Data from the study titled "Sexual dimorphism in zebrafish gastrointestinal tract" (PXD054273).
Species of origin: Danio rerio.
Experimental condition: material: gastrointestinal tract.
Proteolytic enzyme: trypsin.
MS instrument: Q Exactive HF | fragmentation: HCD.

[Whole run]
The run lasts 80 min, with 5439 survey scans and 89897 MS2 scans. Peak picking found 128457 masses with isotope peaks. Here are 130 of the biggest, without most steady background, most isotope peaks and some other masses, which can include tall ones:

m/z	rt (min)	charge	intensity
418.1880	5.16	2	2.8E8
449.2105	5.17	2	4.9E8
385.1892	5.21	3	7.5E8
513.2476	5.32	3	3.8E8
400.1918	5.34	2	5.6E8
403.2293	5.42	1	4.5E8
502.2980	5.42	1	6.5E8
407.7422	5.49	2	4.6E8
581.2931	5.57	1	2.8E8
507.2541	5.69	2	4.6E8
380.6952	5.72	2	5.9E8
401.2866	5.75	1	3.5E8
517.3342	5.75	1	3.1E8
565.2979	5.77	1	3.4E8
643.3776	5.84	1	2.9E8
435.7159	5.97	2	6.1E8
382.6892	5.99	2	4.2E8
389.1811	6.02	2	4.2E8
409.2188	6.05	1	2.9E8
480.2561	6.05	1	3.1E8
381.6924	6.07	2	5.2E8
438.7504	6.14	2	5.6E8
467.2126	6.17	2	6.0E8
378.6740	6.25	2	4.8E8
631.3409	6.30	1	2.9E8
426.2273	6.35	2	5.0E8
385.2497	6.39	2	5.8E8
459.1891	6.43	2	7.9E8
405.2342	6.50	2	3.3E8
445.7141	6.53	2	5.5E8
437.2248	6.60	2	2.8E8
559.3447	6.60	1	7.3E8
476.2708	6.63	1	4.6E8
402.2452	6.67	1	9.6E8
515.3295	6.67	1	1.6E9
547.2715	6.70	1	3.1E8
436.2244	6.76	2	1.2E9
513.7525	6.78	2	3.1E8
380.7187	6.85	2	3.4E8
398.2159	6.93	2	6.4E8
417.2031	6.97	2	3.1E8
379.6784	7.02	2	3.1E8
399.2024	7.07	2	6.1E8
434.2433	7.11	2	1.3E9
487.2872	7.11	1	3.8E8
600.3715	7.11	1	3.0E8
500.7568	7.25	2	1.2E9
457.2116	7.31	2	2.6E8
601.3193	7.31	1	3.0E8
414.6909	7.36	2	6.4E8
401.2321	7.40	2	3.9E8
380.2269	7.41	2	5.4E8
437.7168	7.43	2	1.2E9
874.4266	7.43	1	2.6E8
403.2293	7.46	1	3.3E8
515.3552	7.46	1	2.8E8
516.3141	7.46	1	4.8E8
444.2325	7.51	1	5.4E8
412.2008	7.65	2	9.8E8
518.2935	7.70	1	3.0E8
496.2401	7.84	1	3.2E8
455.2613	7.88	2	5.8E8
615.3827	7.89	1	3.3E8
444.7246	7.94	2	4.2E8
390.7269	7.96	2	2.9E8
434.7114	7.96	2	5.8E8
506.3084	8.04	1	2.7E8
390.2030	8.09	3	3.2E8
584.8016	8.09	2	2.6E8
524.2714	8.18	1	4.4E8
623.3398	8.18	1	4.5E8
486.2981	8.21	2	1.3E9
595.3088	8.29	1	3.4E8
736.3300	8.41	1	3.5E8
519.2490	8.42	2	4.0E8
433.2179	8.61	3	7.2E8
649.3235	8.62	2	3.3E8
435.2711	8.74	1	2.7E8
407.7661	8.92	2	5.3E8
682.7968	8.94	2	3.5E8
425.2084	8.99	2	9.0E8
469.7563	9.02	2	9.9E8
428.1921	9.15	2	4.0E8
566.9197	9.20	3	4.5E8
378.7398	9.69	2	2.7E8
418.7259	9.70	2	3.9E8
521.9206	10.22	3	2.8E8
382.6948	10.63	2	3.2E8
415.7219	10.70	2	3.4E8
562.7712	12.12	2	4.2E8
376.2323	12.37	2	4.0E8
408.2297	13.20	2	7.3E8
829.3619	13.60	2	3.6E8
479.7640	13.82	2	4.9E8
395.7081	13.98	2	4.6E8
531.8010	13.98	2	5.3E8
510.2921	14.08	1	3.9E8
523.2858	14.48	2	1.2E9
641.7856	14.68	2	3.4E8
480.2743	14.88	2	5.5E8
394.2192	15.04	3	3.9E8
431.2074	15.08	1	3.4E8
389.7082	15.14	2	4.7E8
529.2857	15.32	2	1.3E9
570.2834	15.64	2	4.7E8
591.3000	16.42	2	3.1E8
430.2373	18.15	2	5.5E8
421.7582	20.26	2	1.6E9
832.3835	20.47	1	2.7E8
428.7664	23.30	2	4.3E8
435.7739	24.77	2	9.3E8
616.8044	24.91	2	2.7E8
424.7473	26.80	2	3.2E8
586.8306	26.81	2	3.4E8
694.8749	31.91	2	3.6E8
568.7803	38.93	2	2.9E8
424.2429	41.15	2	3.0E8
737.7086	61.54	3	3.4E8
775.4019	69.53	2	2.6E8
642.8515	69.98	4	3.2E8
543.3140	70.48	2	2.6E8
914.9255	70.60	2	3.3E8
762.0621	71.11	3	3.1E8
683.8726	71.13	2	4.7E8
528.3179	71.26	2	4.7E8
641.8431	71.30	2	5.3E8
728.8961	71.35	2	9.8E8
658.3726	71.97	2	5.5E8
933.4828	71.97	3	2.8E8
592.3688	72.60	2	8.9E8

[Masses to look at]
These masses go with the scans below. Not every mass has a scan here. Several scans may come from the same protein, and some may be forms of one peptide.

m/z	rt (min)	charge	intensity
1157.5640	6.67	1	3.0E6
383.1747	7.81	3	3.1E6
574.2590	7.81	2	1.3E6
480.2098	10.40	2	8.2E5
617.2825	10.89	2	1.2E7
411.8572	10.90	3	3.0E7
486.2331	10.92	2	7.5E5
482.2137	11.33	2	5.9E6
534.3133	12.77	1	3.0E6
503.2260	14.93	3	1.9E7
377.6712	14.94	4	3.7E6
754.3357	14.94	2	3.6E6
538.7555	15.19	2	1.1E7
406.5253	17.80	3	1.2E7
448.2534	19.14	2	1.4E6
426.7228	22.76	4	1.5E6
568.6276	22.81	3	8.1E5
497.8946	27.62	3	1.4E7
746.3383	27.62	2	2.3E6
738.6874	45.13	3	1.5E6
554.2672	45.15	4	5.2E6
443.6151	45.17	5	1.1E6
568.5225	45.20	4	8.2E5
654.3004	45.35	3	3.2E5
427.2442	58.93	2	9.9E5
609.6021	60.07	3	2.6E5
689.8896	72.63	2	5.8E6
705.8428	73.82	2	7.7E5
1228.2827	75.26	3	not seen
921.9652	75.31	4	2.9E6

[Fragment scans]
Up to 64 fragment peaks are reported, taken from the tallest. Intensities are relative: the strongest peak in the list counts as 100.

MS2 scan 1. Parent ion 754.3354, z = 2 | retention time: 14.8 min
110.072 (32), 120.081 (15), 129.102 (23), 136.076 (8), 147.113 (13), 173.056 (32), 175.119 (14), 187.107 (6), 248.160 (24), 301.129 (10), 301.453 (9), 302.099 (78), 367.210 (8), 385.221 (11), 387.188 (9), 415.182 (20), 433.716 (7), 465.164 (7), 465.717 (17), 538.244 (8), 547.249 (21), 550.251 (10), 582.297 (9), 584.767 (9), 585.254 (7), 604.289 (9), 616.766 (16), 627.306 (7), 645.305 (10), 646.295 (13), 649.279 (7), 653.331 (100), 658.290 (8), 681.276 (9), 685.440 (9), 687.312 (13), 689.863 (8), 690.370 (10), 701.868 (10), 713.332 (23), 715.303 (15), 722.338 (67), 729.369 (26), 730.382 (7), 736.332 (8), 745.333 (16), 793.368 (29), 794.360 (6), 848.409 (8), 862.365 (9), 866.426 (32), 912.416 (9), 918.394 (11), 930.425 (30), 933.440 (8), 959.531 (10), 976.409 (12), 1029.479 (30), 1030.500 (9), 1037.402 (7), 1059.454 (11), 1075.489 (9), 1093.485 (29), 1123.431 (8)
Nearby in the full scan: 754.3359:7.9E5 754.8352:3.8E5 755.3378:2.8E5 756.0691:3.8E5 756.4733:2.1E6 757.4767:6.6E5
Peak labels: 110.072 immonium H, 120.081 immonium F, 129.102 y1-H2O, 136.076 immonium Y, 147.113 y1, 173.056 b2, 248.160 y2, 301.129 int YH, 302.099 b3, 367.210 y3-H2O, 385.221 y3, 387.188 a4, 415.182 b4, 433.716 y7-CH4SO++, 465.717 y7++, 538.244 y8-H2O++, 547.249 y8++, 582.297 y5-CH4SO, 646.295 y5, 681.276 b11++, 687.312 a6, 715.303 b6, 722.338 precursor-CH4SO++, 729.369 y6-CH4SO, 745.333 precursor-H2O++, 793.368 y6, 862.365 b7, 866.426 y7-CH4SO, 912.416 y7-H2O, 930.425 y7, 976.409 b8, 1059.454 b9-CH4SO, 1075.489 y8-H2O, 1093.485 y8, 1123.431 b9
Leading candidate: GDEIYHFNM[Oxidation]HTK - high

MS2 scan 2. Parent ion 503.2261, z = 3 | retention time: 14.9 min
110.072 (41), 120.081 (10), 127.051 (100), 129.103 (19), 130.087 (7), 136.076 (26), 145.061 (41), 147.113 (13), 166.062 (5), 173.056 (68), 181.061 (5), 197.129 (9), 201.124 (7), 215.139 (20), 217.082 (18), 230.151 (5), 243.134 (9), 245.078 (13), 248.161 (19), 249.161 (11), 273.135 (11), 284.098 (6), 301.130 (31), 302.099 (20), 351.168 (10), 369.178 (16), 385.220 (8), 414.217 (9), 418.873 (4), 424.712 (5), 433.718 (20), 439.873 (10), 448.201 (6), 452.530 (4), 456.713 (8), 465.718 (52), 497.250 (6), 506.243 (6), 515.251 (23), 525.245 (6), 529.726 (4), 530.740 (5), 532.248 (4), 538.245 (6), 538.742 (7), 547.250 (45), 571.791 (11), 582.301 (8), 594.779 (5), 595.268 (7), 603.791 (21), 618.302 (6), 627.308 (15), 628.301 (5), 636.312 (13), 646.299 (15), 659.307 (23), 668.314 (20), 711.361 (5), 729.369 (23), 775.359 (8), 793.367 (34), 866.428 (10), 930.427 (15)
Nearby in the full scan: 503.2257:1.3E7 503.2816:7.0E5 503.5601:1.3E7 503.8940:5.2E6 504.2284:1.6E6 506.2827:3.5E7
The same neutral mass as scan 1, in a different charge state and at about the same time. The peaks in common include that scan's y1, y2, y3, y5, y6, y7, y7++ and y8++.
Peak labels: 110.072 immonium H, 120.081 immonium F, 129.103 y1-H2O, 130.087 y1-NH3, 136.076 immonium Y, 145.061 a2, 147.113 y1, 173.056 b2, 215.139 int EI-CO, 217.082 int DE-CO, 230.151 y2-H2O, 243.134 int EI, 245.078 int DE, 248.161 y2, 273.135 int YH-CO, 301.130 int YH, 302.099 b3, 385.220 y3, 414.217 int IYH, 433.718 y7-CH4SO++, 448.201 int YHF, 456.713 y7-H2O++, 465.718 y7++, 515.251 y8-CH4SO++, 538.245 y8-H2O++, 538.742 y8-H2O++ 13C, 547.250 y8++, 571.791 y9-CH4SO++, 582.301 y5-CH4SO, 603.791 y9++, 636.312 y10-CH4SO++, 646.299 y5, 659.307 y10-H2O++, 668.314 y10++, 729.369 y6-CH4SO, 775.359 y6-H2O, 793.367 y6, 866.428 y7-CH4SO, 930.427 y7
Leading candidate: GDEIYHFNM[Oxidation]HTK - high

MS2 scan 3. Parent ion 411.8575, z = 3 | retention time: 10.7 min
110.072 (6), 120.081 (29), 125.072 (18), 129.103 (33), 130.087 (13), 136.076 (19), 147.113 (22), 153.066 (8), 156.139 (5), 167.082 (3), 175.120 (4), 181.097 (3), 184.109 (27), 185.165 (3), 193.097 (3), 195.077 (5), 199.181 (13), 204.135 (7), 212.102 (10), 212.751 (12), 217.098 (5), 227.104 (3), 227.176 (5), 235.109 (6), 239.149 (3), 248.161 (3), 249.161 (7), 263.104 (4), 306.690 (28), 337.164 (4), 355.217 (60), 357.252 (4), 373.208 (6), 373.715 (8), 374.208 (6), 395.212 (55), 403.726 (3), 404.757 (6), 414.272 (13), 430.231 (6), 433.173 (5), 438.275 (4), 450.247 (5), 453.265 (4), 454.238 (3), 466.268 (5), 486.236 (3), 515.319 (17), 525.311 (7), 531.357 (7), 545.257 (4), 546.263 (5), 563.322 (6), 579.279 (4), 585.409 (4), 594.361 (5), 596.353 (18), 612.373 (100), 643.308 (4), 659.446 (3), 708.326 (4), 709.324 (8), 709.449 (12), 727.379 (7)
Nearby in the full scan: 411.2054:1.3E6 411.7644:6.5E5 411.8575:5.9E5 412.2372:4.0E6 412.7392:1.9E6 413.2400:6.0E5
Peak labels: 110.072 immonium H, 120.081 immonium F, 129.103 y1-H2O, 130.087 y1-NH3, 147.113 y1, 204.135 y2, 235.109 a2, 263.104 b2, 454.238 y9-CH4SO++, 486.236 y9++, 727.379 y7
Leading candidate: FDPM[Oxidation]TGEVHGK - fairly high

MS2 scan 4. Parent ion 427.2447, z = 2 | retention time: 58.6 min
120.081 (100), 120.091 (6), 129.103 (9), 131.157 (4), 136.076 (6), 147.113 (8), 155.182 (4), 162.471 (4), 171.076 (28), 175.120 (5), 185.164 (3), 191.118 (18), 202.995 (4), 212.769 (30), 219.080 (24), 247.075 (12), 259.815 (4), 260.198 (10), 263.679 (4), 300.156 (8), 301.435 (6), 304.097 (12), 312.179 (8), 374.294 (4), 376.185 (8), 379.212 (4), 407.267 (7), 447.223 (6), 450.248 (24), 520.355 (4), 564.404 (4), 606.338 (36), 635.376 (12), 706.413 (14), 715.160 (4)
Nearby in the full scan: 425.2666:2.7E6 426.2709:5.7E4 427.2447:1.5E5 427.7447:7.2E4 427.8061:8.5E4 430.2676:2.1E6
Peak labels: 120.081 immonium F, 129.103 y1-H2O, 147.113 y1, 191.118 a2, 260.198 y2, 300.156 int ADI, 376.185 int DIF, 407.267 y3, 447.223 b4, 520.355 y4, 635.376 y5, 706.413 y6
Leading candidate: FADIFLK - high

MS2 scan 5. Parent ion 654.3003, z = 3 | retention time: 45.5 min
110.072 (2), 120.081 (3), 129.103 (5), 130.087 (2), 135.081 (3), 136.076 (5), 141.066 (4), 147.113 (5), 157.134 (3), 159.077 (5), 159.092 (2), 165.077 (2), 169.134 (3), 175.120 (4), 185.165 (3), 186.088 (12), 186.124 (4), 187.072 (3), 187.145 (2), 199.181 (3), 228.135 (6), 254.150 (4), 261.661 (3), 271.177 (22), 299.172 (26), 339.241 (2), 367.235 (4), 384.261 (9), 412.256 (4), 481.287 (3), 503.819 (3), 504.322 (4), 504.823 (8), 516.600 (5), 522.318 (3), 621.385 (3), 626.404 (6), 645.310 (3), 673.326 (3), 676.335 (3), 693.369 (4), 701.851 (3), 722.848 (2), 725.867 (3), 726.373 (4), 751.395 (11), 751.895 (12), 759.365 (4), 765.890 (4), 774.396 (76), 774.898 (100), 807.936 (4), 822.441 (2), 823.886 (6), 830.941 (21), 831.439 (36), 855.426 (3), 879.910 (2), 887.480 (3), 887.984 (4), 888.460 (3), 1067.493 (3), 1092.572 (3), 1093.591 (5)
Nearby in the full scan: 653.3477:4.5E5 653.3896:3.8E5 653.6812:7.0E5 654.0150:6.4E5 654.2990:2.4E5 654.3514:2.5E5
Peak labels: 129.103 y1-H2O, 130.087 y1-NH3, 136.076 immonium Y, 147.113 y1, 159.077 a2, 159.092 immonium W, 187.072 b2, 645.310 y10++, 701.851 y11++, 759.365 y12++, 823.886 y13++
Leading candidate: DAQEDIERPC[Carbamidomethyl]PPGWYK - fairly high

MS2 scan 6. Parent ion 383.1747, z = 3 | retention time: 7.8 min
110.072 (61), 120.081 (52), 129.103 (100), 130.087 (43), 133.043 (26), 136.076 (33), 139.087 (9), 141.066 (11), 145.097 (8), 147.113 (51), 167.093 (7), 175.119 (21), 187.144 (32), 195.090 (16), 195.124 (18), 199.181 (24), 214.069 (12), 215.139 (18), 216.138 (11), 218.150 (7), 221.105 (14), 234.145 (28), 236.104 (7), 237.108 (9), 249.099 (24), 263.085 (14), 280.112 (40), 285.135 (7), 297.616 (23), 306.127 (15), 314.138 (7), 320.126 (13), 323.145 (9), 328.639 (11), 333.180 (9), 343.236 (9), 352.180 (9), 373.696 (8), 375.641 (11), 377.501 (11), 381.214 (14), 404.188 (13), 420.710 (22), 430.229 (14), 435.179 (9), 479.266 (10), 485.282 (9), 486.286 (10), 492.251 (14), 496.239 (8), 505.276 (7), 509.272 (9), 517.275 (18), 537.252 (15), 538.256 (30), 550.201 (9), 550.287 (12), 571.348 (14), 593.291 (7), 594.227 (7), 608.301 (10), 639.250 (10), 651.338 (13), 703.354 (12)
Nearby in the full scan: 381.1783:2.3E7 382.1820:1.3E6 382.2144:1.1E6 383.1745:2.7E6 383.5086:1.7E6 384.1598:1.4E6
Peak labels: 110.072 immonium H, 120.081 immonium F, 129.103 y1-H2O, 130.087 y1-NH3, 133.043 a1, 147.113 y1, 234.145 y2, 280.112 a2, 320.126 b5++, 323.145 int GHQ, 352.180 y6++, 375.641 b6-NH3++, 377.501 precursor-NH3+++, 381.214 y3, 420.710 y7++, 492.251 y4-NH3, 509.272 y4, 639.250 b5, 703.354 y6
Leading candidate: C[Carbamidomethyl]FHGHQFSK - high

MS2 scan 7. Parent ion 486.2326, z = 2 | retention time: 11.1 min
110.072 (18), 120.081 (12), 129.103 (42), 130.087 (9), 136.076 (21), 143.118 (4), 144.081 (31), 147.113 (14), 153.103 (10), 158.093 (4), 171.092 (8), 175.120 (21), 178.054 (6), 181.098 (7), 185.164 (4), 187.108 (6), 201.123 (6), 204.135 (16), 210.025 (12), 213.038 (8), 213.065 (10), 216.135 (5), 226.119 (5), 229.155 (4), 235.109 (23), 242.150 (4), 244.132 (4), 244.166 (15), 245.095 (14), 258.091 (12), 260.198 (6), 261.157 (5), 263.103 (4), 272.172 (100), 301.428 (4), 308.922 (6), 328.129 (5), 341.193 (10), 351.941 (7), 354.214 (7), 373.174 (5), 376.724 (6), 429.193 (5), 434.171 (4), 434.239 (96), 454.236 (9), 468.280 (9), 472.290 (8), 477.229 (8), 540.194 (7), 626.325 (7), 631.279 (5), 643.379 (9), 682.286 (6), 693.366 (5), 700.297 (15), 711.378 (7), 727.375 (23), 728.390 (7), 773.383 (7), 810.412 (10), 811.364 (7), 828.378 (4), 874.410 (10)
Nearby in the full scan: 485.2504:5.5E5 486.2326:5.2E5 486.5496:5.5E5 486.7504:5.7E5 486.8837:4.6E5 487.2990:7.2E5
Against scan 3, the neutral mass is about 262.10 Da lighter. The two peak together, so the shorter may have broken off the longer in the ion source. Shared peaks include scan 3's y1, y2 and y7.
Peak labels: 110.072 immonium H, 129.103 y1-H2O, 130.087 y1-NH3, 147.113 y1, 181.098 b2-CH4SO, 187.108 y2-NH3, 204.135 y2, 245.095 b2, 328.129 b3-H2O, 341.193 y3, 429.193 y8-NH3++, 454.236 precursor-CH4SO++, 477.229 precursor-H2O++, 626.325 y6, 631.279 b6, 727.375 y7, 810.412 y8-CH4SO, 874.410 y8
Leading candidate: PM[Oxidation]TGEVHGK - high

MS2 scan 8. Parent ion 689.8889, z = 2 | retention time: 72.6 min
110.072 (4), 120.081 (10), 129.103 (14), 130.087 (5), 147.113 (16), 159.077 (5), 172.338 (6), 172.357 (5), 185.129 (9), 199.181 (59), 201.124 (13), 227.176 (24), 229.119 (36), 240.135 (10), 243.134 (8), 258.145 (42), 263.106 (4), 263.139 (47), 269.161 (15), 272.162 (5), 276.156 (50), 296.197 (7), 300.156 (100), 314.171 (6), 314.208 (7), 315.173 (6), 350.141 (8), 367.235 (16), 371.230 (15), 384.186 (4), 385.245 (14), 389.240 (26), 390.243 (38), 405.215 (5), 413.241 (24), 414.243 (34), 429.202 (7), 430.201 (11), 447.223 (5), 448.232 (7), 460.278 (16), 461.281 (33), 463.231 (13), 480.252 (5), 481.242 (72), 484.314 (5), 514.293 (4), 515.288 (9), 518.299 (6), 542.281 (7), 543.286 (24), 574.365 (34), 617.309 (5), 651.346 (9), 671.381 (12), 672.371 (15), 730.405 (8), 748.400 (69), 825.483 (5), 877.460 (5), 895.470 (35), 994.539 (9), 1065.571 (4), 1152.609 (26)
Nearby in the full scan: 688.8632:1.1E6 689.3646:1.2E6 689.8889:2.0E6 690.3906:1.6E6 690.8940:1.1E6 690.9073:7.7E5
Peak labels: 110.072 immonium H, 120.081 immonium F, 199.181 a2, 227.176 b2, 240.135 int SAV-H2O, 258.145 int SAV, 269.161 y2, 272.162 int ISA, 296.197 b3-H2O, 314.208 b3, 367.235 b4-H2O, 371.230 int ISAV, 384.186 y3, 385.245 b4, 405.215 int SAVF, 463.231 y4-H2O, 481.242 y4, 484.314 b5, 617.309 int PGIPDH, 651.346 y6, 748.400 y7, 877.460 y8-H2O, 895.470 y8, 994.539 y9, 1065.571 y10, 1152.609 y11
Leading candidate: LISAVFPGIPDHL - high

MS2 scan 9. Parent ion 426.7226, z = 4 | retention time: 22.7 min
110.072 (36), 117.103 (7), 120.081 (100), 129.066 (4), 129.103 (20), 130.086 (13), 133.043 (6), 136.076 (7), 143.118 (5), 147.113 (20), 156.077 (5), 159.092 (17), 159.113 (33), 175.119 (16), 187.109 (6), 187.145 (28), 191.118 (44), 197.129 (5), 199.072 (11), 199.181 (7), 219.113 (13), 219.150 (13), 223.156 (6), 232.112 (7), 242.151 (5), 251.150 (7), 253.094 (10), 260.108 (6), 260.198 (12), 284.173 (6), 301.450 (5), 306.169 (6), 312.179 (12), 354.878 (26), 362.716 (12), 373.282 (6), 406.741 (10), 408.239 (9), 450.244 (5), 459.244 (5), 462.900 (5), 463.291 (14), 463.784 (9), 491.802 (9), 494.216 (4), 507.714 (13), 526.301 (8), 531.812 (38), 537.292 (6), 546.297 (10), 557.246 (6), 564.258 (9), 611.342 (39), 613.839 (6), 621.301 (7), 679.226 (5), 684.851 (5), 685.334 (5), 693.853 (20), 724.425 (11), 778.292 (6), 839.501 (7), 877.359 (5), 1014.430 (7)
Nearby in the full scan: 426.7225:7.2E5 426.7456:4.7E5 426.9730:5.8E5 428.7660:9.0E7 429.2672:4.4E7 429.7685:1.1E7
Peak labels: 110.072 immonium H, 120.081 immonium F, 129.103 y1-H2O, 130.086 y1-NH3, 133.043 immonium C(cam), 147.113 y1, 187.145 y3++, 191.118 a2, 219.113 b2, 260.198 y2, 373.282 y3, 462.900 y11+++, 491.802 y8++, 613.839 y10++, 684.851 y11-H2O++, 685.334 y11-NH3++, 693.853 y11++
Leading candidate: AFVC[Carbamidomethyl]EDHHVVHIIK - high

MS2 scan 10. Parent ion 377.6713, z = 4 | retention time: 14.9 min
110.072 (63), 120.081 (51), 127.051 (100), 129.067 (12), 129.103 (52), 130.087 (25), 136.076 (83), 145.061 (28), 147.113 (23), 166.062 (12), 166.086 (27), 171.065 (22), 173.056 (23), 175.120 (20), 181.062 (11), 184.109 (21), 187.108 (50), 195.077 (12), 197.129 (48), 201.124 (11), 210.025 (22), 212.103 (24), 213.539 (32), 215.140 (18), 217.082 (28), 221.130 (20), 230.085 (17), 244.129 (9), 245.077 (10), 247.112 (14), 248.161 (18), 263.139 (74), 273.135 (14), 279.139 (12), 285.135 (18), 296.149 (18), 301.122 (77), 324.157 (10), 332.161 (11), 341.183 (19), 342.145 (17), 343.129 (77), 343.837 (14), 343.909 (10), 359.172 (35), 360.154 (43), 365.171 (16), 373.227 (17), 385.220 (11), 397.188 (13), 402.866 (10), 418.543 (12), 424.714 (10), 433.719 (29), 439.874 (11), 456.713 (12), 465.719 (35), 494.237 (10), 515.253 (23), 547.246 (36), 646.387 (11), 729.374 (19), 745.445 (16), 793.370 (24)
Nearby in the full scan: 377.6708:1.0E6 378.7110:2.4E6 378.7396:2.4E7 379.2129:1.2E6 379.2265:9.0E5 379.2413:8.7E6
Same neutral mass as scan 1, at another charge and at about the same time. Shared peaks include that scan's b2, y1, y2, y3, y6, y7++ and y8++.
Peak labels: 110.072 immonium H, 120.081 immonium F, 129.103 y1-H2O, 130.087 y1-NH3, 136.076 immonium Y, 145.061 a2, 147.113 y1, 173.056 b2, 184.109 y3-H2O++, 248.161 y2, 365.171 y8+++, 385.220 y3, 397.188 y6++, 402.866 y9+++, 433.719 y7-CH4SO++, 456.713 y7-H2O++, 465.719 y7++, 515.253 y8-CH4SO++, 547.246 y8++, 729.374 y6-CH4SO, 793.370 y6
Leading candidate: GDEIYHFNM[Oxidation]HTK - high

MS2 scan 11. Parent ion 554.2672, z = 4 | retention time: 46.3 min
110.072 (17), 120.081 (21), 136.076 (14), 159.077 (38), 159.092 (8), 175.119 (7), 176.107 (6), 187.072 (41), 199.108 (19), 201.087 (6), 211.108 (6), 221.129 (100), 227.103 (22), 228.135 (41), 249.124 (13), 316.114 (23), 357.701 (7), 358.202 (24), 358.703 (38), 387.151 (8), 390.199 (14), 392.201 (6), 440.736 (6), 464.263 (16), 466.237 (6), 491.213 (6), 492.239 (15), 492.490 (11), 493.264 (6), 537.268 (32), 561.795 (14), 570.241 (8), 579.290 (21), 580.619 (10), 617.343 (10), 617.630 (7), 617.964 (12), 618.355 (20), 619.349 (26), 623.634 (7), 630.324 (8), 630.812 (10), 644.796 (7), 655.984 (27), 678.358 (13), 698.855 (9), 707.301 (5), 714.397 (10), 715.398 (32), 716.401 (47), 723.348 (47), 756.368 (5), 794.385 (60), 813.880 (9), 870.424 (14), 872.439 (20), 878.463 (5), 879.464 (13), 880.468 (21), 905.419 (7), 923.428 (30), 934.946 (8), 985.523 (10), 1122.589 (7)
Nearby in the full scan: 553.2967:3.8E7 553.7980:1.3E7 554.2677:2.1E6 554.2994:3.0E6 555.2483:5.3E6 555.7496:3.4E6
Peak labels: 110.072 immonium H, 120.081 immonium F, 175.119 y1, 221.129 a2, 249.124 b2, 464.263 y4, 466.237 y12+++, 492.239 y17++++, 492.490 y17++++ 13C, 493.264 y9++, 561.795 y10++, 570.241 int PELDD, 579.290 y5, 580.619 y15+++, 623.634 y16+++, 630.324 y11++, 655.984 y17+++, 678.358 y6, 698.855 y12++, 707.301 int PELDDH, 756.368 y13++, 813.880 y14++, 870.424 y15++, 872.439 y8, 934.946 y16++, 985.523 y9, 1122.589 y10
Leading candidate: TFPELDDHHHLGHVDAAFR - high

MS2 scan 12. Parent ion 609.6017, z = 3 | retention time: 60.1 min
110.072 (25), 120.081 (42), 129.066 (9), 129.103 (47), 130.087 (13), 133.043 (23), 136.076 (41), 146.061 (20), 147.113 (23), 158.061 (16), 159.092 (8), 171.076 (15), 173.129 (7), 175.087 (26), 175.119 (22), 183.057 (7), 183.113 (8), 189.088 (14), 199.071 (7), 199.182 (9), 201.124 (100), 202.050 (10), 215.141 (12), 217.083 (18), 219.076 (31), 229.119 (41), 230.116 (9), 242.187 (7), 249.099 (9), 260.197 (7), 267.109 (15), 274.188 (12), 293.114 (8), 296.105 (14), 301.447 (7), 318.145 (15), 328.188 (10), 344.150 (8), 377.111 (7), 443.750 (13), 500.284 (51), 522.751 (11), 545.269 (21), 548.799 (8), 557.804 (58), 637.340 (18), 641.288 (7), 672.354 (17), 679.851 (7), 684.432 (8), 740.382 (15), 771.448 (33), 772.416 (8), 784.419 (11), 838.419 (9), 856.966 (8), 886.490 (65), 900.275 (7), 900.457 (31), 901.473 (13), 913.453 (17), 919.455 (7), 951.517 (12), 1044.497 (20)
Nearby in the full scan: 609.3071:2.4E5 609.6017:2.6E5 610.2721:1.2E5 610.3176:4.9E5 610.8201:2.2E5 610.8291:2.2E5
Peak labels: 110.072 immonium H, 120.081 immonium F, 133.043 immonium C(cam), 136.076 immonium Y, 175.119 y1, 189.088 a2, 199.071 b2-H2O, 217.083 b2, 274.188 y2, 377.111 b3, 500.284 y4, 522.751 y8++, 637.340 y5, 784.419 y6, 913.453 y7, 1044.497 y8
Leading candidate: TDC[Carbamidomethyl]YELMEFHPEVR as its M+1 isotope - high

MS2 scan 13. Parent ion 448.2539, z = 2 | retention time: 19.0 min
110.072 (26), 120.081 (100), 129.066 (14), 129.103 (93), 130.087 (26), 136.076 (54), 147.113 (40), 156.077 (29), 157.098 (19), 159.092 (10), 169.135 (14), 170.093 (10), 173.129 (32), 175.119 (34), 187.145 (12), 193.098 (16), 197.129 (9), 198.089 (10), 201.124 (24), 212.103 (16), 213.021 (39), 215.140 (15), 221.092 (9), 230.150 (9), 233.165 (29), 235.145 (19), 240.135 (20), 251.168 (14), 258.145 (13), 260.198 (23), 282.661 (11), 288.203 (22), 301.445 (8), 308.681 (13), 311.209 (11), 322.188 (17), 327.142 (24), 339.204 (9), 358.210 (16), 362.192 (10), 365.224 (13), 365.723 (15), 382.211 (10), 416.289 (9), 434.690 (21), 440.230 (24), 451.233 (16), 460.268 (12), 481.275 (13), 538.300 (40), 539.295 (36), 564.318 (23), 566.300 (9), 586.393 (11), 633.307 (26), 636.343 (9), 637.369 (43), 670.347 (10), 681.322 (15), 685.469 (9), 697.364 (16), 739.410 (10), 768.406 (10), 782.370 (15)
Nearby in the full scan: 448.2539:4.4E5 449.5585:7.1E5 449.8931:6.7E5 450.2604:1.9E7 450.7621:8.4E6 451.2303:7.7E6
Peak labels: 110.072 immonium H, 129.103 a2, 156.077 y1, 157.098 b2, 212.103 y4-NH3++, 230.150 a3, 240.135 b3-H2O, 258.145 b3, 327.142 y3, 339.204 b4-H2O, 440.230 y4, 539.295 y5, 739.410 y7
Leading candidate: GVTVVIGNH - high

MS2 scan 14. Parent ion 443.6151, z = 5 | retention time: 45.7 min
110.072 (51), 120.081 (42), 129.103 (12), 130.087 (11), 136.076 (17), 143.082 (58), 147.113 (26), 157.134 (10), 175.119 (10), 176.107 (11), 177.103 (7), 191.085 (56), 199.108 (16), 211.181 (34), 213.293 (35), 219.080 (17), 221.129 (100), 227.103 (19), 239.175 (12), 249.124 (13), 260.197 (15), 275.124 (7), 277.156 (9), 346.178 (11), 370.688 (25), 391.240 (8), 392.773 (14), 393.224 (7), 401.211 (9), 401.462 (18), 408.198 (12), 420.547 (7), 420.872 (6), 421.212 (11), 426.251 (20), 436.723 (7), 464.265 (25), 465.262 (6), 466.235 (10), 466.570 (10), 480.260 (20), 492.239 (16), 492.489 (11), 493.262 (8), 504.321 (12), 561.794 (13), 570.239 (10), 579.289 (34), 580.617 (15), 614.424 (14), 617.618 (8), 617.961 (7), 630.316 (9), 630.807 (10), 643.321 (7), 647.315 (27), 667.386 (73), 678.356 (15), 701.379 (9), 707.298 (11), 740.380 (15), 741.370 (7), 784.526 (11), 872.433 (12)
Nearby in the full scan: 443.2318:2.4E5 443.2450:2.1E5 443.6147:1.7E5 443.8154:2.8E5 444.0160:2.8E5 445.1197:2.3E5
The same neutral mass as scan 11, in a different charge state. Recurring here: that scan's y5, y6, y8, y9++, y10++, y11++, y12+++ and y15+++.
Peak labels: 110.072 immonium H, 120.081 immonium F, 175.119 y1, 221.129 a2, 249.124 b2, 346.178 b3, 393.224 y3, 420.547 y11+++, 436.723 y8++, 464.265 y4, 466.235 y12+++, 466.570 y12+++ 13C, 493.262 y9++, 561.794 y10++, 570.239 int PELDD, 579.289 y5, 580.617 y15+++, 630.316 y11++, 678.356 y6, 707.298 int PELDDH, 872.433 y8
Leading candidate: TFPELDDHHHLGHVDAAFR - high

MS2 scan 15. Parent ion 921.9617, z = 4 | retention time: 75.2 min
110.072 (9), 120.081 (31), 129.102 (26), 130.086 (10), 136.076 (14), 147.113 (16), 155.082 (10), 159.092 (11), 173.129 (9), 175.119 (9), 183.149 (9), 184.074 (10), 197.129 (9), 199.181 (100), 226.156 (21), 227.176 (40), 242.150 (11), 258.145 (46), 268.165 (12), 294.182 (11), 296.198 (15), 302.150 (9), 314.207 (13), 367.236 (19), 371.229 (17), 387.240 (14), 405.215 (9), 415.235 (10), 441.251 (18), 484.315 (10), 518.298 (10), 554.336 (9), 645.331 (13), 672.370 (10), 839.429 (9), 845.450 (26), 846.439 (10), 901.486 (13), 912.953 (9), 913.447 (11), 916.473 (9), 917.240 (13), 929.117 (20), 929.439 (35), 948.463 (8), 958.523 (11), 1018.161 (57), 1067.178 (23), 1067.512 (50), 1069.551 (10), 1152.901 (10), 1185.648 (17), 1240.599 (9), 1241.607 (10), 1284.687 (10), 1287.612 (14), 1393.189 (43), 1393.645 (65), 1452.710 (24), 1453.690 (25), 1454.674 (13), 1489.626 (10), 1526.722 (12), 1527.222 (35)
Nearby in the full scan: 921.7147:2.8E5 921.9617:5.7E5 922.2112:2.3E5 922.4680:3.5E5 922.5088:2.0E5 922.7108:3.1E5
Peak labels: 110.072 immonium H, 120.081 immonium F, 129.102 y1-H2O, 130.086 y1-NH3, 147.113 y1, 155.082 int PG, 199.181 a2, 226.156 int PK, 227.176 b2, 242.150 int AAV, 258.145 int SAV, 268.165 int PGI, 294.182 y2, 296.198 b3-H2O, 302.150 int FPG, 314.207 b3, 367.236 b4-H2O, 371.229 int ISAV, 405.215 int SAVF, 415.235 int AVFP, 441.251 y3, 484.315 b5, 554.336 y4, 929.439 y24+++, 1067.512 y28+++, 1241.607 y10, 1287.612 y22++, 1393.645 y24++, 1453.690 y12, 1527.222 y27++
Leading candidate: LISAVFPGIPDHLDAAVEC[Carbamidomethyl]PKPDC[Carbamidomethyl]PN[Deamidated]DTVIFFK as its M+1 isotope - medium; else LISAVFPGIPDHLDAAVEC[Carbamidomethyl]PKPDC[Carbamidomethyl]PNDTVIFFK as its M+2 isotope - very low

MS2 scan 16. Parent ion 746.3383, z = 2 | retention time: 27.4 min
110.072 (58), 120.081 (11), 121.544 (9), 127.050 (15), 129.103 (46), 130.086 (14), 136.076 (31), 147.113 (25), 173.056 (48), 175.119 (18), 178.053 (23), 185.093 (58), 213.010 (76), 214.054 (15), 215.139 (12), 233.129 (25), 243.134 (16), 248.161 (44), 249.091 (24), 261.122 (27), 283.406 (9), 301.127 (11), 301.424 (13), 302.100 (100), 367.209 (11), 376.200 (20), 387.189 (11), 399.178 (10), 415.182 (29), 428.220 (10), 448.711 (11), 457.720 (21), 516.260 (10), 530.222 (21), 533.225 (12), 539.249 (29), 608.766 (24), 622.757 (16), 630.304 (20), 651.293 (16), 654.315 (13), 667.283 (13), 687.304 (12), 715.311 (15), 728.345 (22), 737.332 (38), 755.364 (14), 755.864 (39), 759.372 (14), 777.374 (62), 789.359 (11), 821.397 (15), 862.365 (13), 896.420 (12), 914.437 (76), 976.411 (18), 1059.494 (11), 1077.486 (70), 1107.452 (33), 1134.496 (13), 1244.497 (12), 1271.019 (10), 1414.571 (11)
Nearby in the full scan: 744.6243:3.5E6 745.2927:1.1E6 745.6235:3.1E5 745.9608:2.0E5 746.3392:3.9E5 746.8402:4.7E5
Against scan 10, this peptide measures about 15.99 Da lighter. The peaks in common include that scan's b2, y1 and y2. Shifted by that mass, divided by the ion's charge: that scan's y6 to 777.374, y7++ to 457.720, y8++ to 539.249.
Peak labels: 110.072 immonium H, 120.081 immonium F, 129.103 y1-H2O, 130.086 y1-NH3, 136.076 immonium Y, 147.113 y1, 173.056 b2, 215.139 int EI-CO, 243.134 int EI, 248.161 y2, 302.100 b3, 367.209 y3-H2O, 387.189 a4, 399.178 int HFN, 415.182 b4, 448.711 y7-H2O++, 457.720 y7++, 516.260 y4, 530.222 int HFNM, 539.249 y8++, 622.757 b10++, 630.304 y5, 715.311 b6, 737.332 precursor-H2O++, 759.372 y6-H2O, 777.374 y6, 862.365 b7, 896.420 y7-H2O, 914.437 y7, 976.411 b8, 1059.494 y8-H2O, 1077.486 y8, 1107.452 b9, 1244.497 b10
Leading candidate: GDEIYHFNMHTK - high

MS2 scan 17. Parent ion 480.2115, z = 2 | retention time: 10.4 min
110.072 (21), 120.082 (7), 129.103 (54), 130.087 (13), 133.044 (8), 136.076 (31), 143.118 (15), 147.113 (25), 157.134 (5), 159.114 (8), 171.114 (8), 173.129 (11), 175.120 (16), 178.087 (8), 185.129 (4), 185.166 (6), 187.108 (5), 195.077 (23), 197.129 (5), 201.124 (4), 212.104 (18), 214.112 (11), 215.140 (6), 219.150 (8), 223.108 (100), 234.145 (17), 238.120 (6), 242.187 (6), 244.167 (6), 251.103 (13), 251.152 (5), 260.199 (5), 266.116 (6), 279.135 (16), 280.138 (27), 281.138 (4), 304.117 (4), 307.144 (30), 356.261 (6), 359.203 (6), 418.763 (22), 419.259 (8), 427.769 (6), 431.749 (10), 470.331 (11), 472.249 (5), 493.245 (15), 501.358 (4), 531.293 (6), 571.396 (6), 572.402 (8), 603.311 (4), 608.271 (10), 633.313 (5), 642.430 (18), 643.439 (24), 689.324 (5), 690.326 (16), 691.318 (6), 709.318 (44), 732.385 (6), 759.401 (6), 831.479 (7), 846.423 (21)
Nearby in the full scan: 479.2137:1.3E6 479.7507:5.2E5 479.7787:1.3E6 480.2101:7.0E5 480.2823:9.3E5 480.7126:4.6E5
Peak labels: 129.103 y1-H2O, 130.087 y1-NH3, 133.044 immonium C(cam), 136.076 immonium Y, 147.113 y1, 223.108 a2, 238.120 y4-H2O++, 251.103 b2, 304.117 int TDS, 307.144 y2, 493.245 y4, 608.271 y5, 709.318 y6
Leading candidate: SYTDSVC[Carbamidomethyl]K - high

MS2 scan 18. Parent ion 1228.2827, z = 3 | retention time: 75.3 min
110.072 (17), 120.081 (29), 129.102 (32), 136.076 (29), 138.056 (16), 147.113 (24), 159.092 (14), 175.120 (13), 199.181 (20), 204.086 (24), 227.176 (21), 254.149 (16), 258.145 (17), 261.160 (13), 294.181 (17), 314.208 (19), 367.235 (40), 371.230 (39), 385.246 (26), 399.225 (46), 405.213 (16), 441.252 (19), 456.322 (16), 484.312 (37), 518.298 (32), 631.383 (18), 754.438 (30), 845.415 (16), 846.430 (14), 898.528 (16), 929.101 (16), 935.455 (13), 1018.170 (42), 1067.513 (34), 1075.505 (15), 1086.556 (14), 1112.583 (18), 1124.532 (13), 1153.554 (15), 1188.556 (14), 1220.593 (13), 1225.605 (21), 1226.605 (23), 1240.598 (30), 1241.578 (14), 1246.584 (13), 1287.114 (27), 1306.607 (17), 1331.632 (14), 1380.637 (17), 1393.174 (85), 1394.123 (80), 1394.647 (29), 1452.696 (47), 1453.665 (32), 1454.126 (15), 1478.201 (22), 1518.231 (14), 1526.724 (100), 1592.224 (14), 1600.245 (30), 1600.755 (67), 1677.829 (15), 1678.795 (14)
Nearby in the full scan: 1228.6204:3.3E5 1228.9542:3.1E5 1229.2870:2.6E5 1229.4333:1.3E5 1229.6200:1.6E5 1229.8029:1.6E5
Against scan 8, the neutral mass is about 2304.06 Da heavier. Recurring here: that scan's b2, b3, b4 and b5.
Peak labels: 110.072 immonium H, 120.081 immonium F, 129.102 y1-H2O, 147.113 y1, 199.181 a2, 227.176 b2, 258.145 int SAV, 261.160 int IF, 294.181 y2, 314.208 b3, 367.235 b4-H2O, 371.230 int ISAV, 385.246 b4, 405.213 int SAVF, 441.252 y3, 484.312 b5, 631.383 b6, 754.438 y6, 898.528 b9, 1240.598 y10, 1287.114 y22++, 1393.174 y24++, 1452.696 y12, 1478.201 y26++, 1518.231 y27-NH3++, 1526.724 y27++, 1600.245 y28++, 1600.755 y28++ 13C, 1677.829 y14
Leading candidate: LISAVFPGIPDHLDAAVEC[Carbamidomethyl]PKPDC[Carbamidomethyl]PNDTVIFFK - fairly high

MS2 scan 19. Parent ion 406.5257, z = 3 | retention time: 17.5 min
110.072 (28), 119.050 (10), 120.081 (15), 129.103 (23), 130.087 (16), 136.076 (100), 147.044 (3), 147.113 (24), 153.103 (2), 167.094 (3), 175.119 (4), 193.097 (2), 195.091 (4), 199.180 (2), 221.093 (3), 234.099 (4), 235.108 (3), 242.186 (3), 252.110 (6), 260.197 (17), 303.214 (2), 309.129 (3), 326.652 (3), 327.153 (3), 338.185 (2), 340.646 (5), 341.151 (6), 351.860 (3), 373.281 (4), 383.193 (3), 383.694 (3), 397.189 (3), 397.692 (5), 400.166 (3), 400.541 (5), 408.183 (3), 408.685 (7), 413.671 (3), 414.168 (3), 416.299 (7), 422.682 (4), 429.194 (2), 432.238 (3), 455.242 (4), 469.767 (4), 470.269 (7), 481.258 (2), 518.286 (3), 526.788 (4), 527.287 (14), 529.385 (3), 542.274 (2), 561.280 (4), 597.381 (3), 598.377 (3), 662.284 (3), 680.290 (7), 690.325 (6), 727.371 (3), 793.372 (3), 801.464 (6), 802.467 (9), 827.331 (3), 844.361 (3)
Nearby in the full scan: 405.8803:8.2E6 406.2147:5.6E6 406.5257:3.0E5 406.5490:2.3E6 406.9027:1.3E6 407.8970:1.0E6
Peak labels: 110.072 immonium H, 120.081 immonium F, 129.103 y1-H2O, 130.087 y1-NH3, 147.113 y1, 235.108 a2, 727.371 y7
Leading candidate: FDPMTGEVHGK - low

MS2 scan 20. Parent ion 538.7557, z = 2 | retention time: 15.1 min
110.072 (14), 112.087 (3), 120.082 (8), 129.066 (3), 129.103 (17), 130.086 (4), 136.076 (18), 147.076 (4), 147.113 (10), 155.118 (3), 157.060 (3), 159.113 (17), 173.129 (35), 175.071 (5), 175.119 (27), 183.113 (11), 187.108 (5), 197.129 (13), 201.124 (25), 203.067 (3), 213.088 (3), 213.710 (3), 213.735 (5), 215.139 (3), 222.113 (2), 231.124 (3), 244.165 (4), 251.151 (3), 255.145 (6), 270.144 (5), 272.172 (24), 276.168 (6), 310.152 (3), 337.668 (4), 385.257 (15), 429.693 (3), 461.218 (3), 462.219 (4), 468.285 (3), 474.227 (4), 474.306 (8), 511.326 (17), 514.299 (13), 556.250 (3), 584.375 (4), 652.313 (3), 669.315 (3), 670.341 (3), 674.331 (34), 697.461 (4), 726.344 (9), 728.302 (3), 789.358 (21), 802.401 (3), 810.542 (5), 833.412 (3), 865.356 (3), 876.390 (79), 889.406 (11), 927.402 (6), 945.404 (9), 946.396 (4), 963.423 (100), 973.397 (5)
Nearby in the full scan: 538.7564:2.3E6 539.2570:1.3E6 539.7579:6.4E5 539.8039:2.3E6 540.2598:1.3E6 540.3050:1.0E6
Peak labels: 112.087 immonium R-NH3, 147.076 int SS-CO, 157.060 int SS-H2O, 173.129 a2, 175.071 int SS, 175.119 y1, 183.113 b2-H2O, 201.124 b2, 203.067 int SD, 255.145 y2-NH3, 270.144 b3-H2O, 272.172 y2, 337.668 y5++, 385.257 y3, 429.693 y7-H2O++, 514.299 y4, 674.331 y5, 789.358 y6, 876.390 y7, 945.404 y8-H2O, 946.396 y8-NH3, 963.423 y8
Leading candidate: ISSDC[Carbamidomethyl]ELPR - high

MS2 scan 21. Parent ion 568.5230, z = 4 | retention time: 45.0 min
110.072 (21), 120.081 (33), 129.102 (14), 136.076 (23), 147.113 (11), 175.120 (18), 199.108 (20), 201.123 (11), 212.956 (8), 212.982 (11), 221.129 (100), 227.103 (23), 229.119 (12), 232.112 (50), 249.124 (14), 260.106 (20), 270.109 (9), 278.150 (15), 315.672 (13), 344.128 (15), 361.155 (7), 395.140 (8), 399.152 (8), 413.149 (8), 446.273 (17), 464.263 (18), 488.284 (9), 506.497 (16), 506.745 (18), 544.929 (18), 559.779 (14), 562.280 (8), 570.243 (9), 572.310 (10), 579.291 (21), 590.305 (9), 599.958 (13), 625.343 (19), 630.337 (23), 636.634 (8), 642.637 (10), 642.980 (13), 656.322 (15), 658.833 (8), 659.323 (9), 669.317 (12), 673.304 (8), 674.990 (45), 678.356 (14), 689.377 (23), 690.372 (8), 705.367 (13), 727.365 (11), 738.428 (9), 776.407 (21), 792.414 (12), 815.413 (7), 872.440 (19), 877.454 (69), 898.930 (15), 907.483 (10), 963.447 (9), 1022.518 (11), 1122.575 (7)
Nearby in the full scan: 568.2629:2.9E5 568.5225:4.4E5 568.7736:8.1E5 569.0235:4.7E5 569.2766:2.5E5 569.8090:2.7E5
Peak labels: 110.072 immonium H, 120.081 immonium F, 175.120 y1, 221.129 a2, 249.124 b2, 464.263 y4, 506.497 y17++++, 506.745 y17++++ 13C, 570.243 int PELDD, 579.291 y5, 590.305 y10++, 642.637 y16+++, 658.833 y11++, 674.990 y17+++, 678.356 y6, 727.365 y12++, 815.413 y7, 872.440 y8, 898.930 y15++, 963.447 y16++
Leading candidate: TFPELDDHHH[Carbamidomethyl]LGHVDAAFR - low; else TFPELDDHH[Carbamidomethyl]HLGHVDAAFR - very low

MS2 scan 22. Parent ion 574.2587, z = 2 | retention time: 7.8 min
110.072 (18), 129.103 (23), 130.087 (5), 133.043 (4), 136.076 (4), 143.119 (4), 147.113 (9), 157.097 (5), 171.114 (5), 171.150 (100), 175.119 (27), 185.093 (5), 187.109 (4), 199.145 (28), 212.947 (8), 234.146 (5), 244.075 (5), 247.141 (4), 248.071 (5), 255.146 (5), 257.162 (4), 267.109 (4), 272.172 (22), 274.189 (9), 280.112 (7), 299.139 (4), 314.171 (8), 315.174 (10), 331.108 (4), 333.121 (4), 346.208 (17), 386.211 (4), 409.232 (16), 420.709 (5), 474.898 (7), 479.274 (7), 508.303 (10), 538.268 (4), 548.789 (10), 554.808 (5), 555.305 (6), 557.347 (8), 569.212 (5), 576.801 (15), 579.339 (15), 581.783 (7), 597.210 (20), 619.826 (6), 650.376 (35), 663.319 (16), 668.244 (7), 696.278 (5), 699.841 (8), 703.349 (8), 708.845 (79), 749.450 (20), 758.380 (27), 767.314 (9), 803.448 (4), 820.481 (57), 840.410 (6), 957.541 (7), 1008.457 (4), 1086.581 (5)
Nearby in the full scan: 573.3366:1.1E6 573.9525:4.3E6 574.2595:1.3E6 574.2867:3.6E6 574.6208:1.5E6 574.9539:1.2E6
The same neutral mass as scan 6, at another charge and at about the same time. Shared peaks include scan 6's y1, y2, y6 and y7++.
Peak labels: 110.072 immonium H, 129.103 y1-H2O, 130.087 y1-NH3, 133.043 a1, 147.113 y1, 234.146 y2, 280.112 a2, 420.709 y7++, 703.349 y6, 767.314 b6, 840.410 y7
Leading candidate: C[Carbamidomethyl]FHGHQFSK - medium

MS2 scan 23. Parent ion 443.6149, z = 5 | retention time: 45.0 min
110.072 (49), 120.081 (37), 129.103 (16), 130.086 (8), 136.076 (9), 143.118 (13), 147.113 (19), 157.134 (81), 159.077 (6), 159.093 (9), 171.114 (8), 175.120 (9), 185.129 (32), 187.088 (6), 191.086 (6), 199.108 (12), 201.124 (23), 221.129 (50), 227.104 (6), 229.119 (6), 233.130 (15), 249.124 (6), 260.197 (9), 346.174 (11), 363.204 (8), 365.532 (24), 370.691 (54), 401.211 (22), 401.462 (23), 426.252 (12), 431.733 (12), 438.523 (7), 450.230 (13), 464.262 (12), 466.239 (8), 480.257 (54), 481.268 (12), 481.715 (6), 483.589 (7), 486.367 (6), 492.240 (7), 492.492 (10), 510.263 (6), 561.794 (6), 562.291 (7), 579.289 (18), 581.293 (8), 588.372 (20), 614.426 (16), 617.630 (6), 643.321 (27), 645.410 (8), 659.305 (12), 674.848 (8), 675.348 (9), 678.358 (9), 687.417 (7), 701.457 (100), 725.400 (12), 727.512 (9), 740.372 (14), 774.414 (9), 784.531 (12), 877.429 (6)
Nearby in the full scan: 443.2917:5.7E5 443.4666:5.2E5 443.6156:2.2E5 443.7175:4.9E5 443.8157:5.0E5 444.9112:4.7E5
The same precursor as scan 14. The peaks in common include scan 14's b2, b3, y1, y4, y5, y6, y10++ and y12+++.
Peak labels: 110.072 immonium H, 120.081 immonium F, 175.120 y1, 221.129 a2, 249.124 b2, 346.174 b3, 464.262 y4, 466.239 y12+++, 561.794 y10++, 562.291 y10++ 13C, 579.289 y5, 678.358 y6
Leading candidate: TFPELDDHHHLGHVDAAFR - fairly high

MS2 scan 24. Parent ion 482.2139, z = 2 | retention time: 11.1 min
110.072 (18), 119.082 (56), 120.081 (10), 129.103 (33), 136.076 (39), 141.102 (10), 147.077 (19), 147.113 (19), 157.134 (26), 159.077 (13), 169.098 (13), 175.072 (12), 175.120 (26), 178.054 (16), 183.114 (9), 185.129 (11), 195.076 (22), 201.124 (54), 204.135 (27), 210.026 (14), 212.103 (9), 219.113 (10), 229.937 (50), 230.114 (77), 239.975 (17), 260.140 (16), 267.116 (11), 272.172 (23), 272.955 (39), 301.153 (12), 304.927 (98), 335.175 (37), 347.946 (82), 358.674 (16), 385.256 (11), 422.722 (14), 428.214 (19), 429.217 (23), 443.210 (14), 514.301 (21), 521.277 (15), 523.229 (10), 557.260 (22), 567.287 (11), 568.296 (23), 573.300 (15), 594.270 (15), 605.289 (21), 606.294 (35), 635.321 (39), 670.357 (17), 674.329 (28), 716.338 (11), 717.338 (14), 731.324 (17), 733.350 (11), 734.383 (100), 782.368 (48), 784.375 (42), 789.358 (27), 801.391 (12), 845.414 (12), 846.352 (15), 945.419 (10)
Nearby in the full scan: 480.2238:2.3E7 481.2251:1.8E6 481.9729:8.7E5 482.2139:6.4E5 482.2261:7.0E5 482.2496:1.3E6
Relative to scan 20, this peptide measures about 113.08 Da lighter. Shared peaks include that scan's y1, y2, y3, y4, y5 and y6.
Peak labels: 147.077 a2, 175.072 b2, 175.120 y1, 272.172 y2, 385.256 y3, 514.301 y4, 674.329 y5, 789.358 y6
Leading candidate: SSDC[Carbamidomethyl]ELPR - fairly high

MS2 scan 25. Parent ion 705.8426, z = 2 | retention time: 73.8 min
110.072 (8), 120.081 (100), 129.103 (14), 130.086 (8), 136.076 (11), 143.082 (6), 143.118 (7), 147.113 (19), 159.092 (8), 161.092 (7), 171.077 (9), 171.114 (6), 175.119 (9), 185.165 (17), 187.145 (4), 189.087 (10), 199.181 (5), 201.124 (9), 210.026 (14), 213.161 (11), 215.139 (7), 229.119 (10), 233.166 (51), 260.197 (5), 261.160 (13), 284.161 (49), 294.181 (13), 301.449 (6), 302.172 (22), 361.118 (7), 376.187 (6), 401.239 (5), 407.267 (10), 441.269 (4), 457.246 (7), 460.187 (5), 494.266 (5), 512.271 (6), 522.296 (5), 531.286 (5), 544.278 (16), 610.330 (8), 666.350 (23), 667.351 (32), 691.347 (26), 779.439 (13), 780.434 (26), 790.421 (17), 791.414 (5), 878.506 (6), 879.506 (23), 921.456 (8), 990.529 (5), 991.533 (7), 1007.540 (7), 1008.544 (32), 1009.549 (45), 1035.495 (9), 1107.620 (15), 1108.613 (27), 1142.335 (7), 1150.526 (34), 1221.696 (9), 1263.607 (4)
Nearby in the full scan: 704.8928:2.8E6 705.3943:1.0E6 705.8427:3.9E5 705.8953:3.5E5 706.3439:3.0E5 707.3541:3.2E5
Peak labels: 120.081 immonium F, 129.103 y1-H2O, 130.086 y1-NH3, 136.076 immonium Y, 147.113 y1, 233.166 a2, 261.160 b2, 294.181 y2, 361.118 int DNM, 376.187 b3, 457.246 y3, 460.187 int DNMV, 544.278 y4, 691.347 y5, 790.421 y6, 921.456 y7, 1035.495 y8, 1150.526 y9, 1263.607 y10
Leading candidate: FLDNMVFSYFK - high

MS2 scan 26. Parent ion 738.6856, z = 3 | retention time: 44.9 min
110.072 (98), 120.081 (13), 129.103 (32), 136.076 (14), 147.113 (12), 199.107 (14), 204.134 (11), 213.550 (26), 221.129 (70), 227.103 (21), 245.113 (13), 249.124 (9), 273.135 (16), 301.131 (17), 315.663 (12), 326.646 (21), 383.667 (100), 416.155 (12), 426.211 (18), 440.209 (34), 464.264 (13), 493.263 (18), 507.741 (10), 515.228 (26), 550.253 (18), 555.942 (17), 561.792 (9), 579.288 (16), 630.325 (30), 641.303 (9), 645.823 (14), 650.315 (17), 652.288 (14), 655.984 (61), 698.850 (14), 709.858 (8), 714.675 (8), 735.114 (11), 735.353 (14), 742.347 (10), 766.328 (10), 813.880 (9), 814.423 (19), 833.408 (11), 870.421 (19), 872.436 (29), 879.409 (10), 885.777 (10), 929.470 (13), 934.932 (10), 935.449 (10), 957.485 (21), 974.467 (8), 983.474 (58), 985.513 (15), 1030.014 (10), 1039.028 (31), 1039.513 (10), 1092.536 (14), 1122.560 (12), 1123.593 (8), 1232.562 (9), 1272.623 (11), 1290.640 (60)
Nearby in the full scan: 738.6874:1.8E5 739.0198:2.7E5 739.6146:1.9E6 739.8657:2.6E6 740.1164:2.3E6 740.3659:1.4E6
Same neutral mass as scan 23, at another charge and at about the same time. Shared peaks include scan 23's b2, y4, y5 and y10++.
Peak labels: 110.072 immonium H, 120.081 immonium F, 221.129 a2, 249.124 b2, 464.264 y4, 493.263 y9++, 561.792 y10++, 579.288 y5, 630.325 y11++, 655.984 y17+++, 698.850 y12++, 813.880 y14++, 870.421 y15++, 872.436 y8, 934.932 y16++, 974.467 y17-H2O++, 983.474 y17++, 985.513 y9
Leading candidate: TFPELDDHHHLGHVDAAFR - high
Probably co-isolated: HYDVHNLYGLSHTKPTYDALHSTTGK (4+), giving 147.113 y1, 204.134 y2, 301.131 b2, 416.155 b3, 515.228 b4, 652.288 b5, 766.328 b6, 879.409 b7, 929.470 y9, 1092.536 y10, 1290.640 y12

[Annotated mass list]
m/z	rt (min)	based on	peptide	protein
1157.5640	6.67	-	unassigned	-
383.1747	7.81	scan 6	C[Carbamidomethyl]FHGHQFSK	hpx
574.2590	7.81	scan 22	C[Carbamidomethyl]FHGHQFSK (uncertain)	hpx, if the peptide is right
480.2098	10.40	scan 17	SYTDSVC[Carbamidomethyl]K	scn4ab
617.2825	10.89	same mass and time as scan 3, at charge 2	FDPM[Oxidation]TGEVHGK	hpx
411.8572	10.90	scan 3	FDPM[Oxidation]TGEVHGK	hpx
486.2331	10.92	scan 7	PM[Oxidation]TGEVHGK	hpx
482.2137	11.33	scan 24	SSDC[Carbamidomethyl]ELPR	scn4ab
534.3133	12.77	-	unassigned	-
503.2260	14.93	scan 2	GDEIYHFNM[Oxidation]HTK	hpx
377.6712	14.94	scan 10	GDEIYHFNM[Oxidation]HTK	hpx
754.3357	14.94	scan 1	GDEIYHFNM[Oxidation]HTK	hpx
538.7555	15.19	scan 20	ISSDC[Carbamidomethyl]ELPR	scn4ab
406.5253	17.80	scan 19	FDPMTGEVHGK (uncertain)	hpx, if the peptide is right
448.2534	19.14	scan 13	GVTVVIGNH	hpx
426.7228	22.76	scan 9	AFVC[Carbamidomethyl]EDHHVVHIIK	hpx
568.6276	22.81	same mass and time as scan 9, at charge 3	AFVC[Carbamidomethyl]EDHHVVHIIK	hpx
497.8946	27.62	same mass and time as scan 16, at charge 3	GDEIYHFNMHTK	hpx
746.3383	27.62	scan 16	GDEIYHFNMHTK	hpx
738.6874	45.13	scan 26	TFPELDDHHHLGHVDAAFR	hpx
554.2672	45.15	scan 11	TFPELDDHHHLGHVDAAFR	hpx
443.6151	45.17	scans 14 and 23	TFPELDDHHHLGHVDAAFR	hpx
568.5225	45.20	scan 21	TFPELDDHHH[Carbamidomethyl]LGHVDAAFR (only a guess)	hpx, if the peptide is right
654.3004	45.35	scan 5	DAQEDIERPC[Carbamidomethyl]PPGWYK	scn4ab
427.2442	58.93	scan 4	FADIFLK	scn4ab
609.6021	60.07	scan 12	TDC[Carbamidomethyl]YELMEFHPEVR as its M+1 isotope	scn4ab
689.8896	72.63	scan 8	LISAVFPGIPDHL	hpx
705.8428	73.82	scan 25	FLDNMVFSYFK	hpx
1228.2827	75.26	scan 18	LISAVFPGIPDHLDAAVEC[Carbamidomethyl]PKPDC[Carbamidomethyl]PNDTVIFFK	hpx
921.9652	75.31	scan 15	LISAVFPGIPDHLDAAVEC[Carbamidomethyl]PKPDC[Carbamidomethyl]PN[Deamidated]DTVIFFK as its M+1 isotope (uncertain)	hpx

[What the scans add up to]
- Scans 1, 2, 3, 6, 7, 8, 9, 10, 11, 13, 14, 15, 16, 18, 23, 25 and 26: 10 peptides of Hemopexin (hpx, Q6PHG2). These scans cover residues 89-107, 123-133, 143-187, 212-231, 358-371 and 408-416 of its 447 residues. Scans 19, 21 and 22 may belong here too.
- Scans 4, 5, 12, 17, 20 and 24: 6 peptides of Sodium channel protein type 4 subunit alpha B (scn4ab, Q20JQ7). These scans cover residues 525-547, 715-731 and 1149-1162 of its 1784 residues.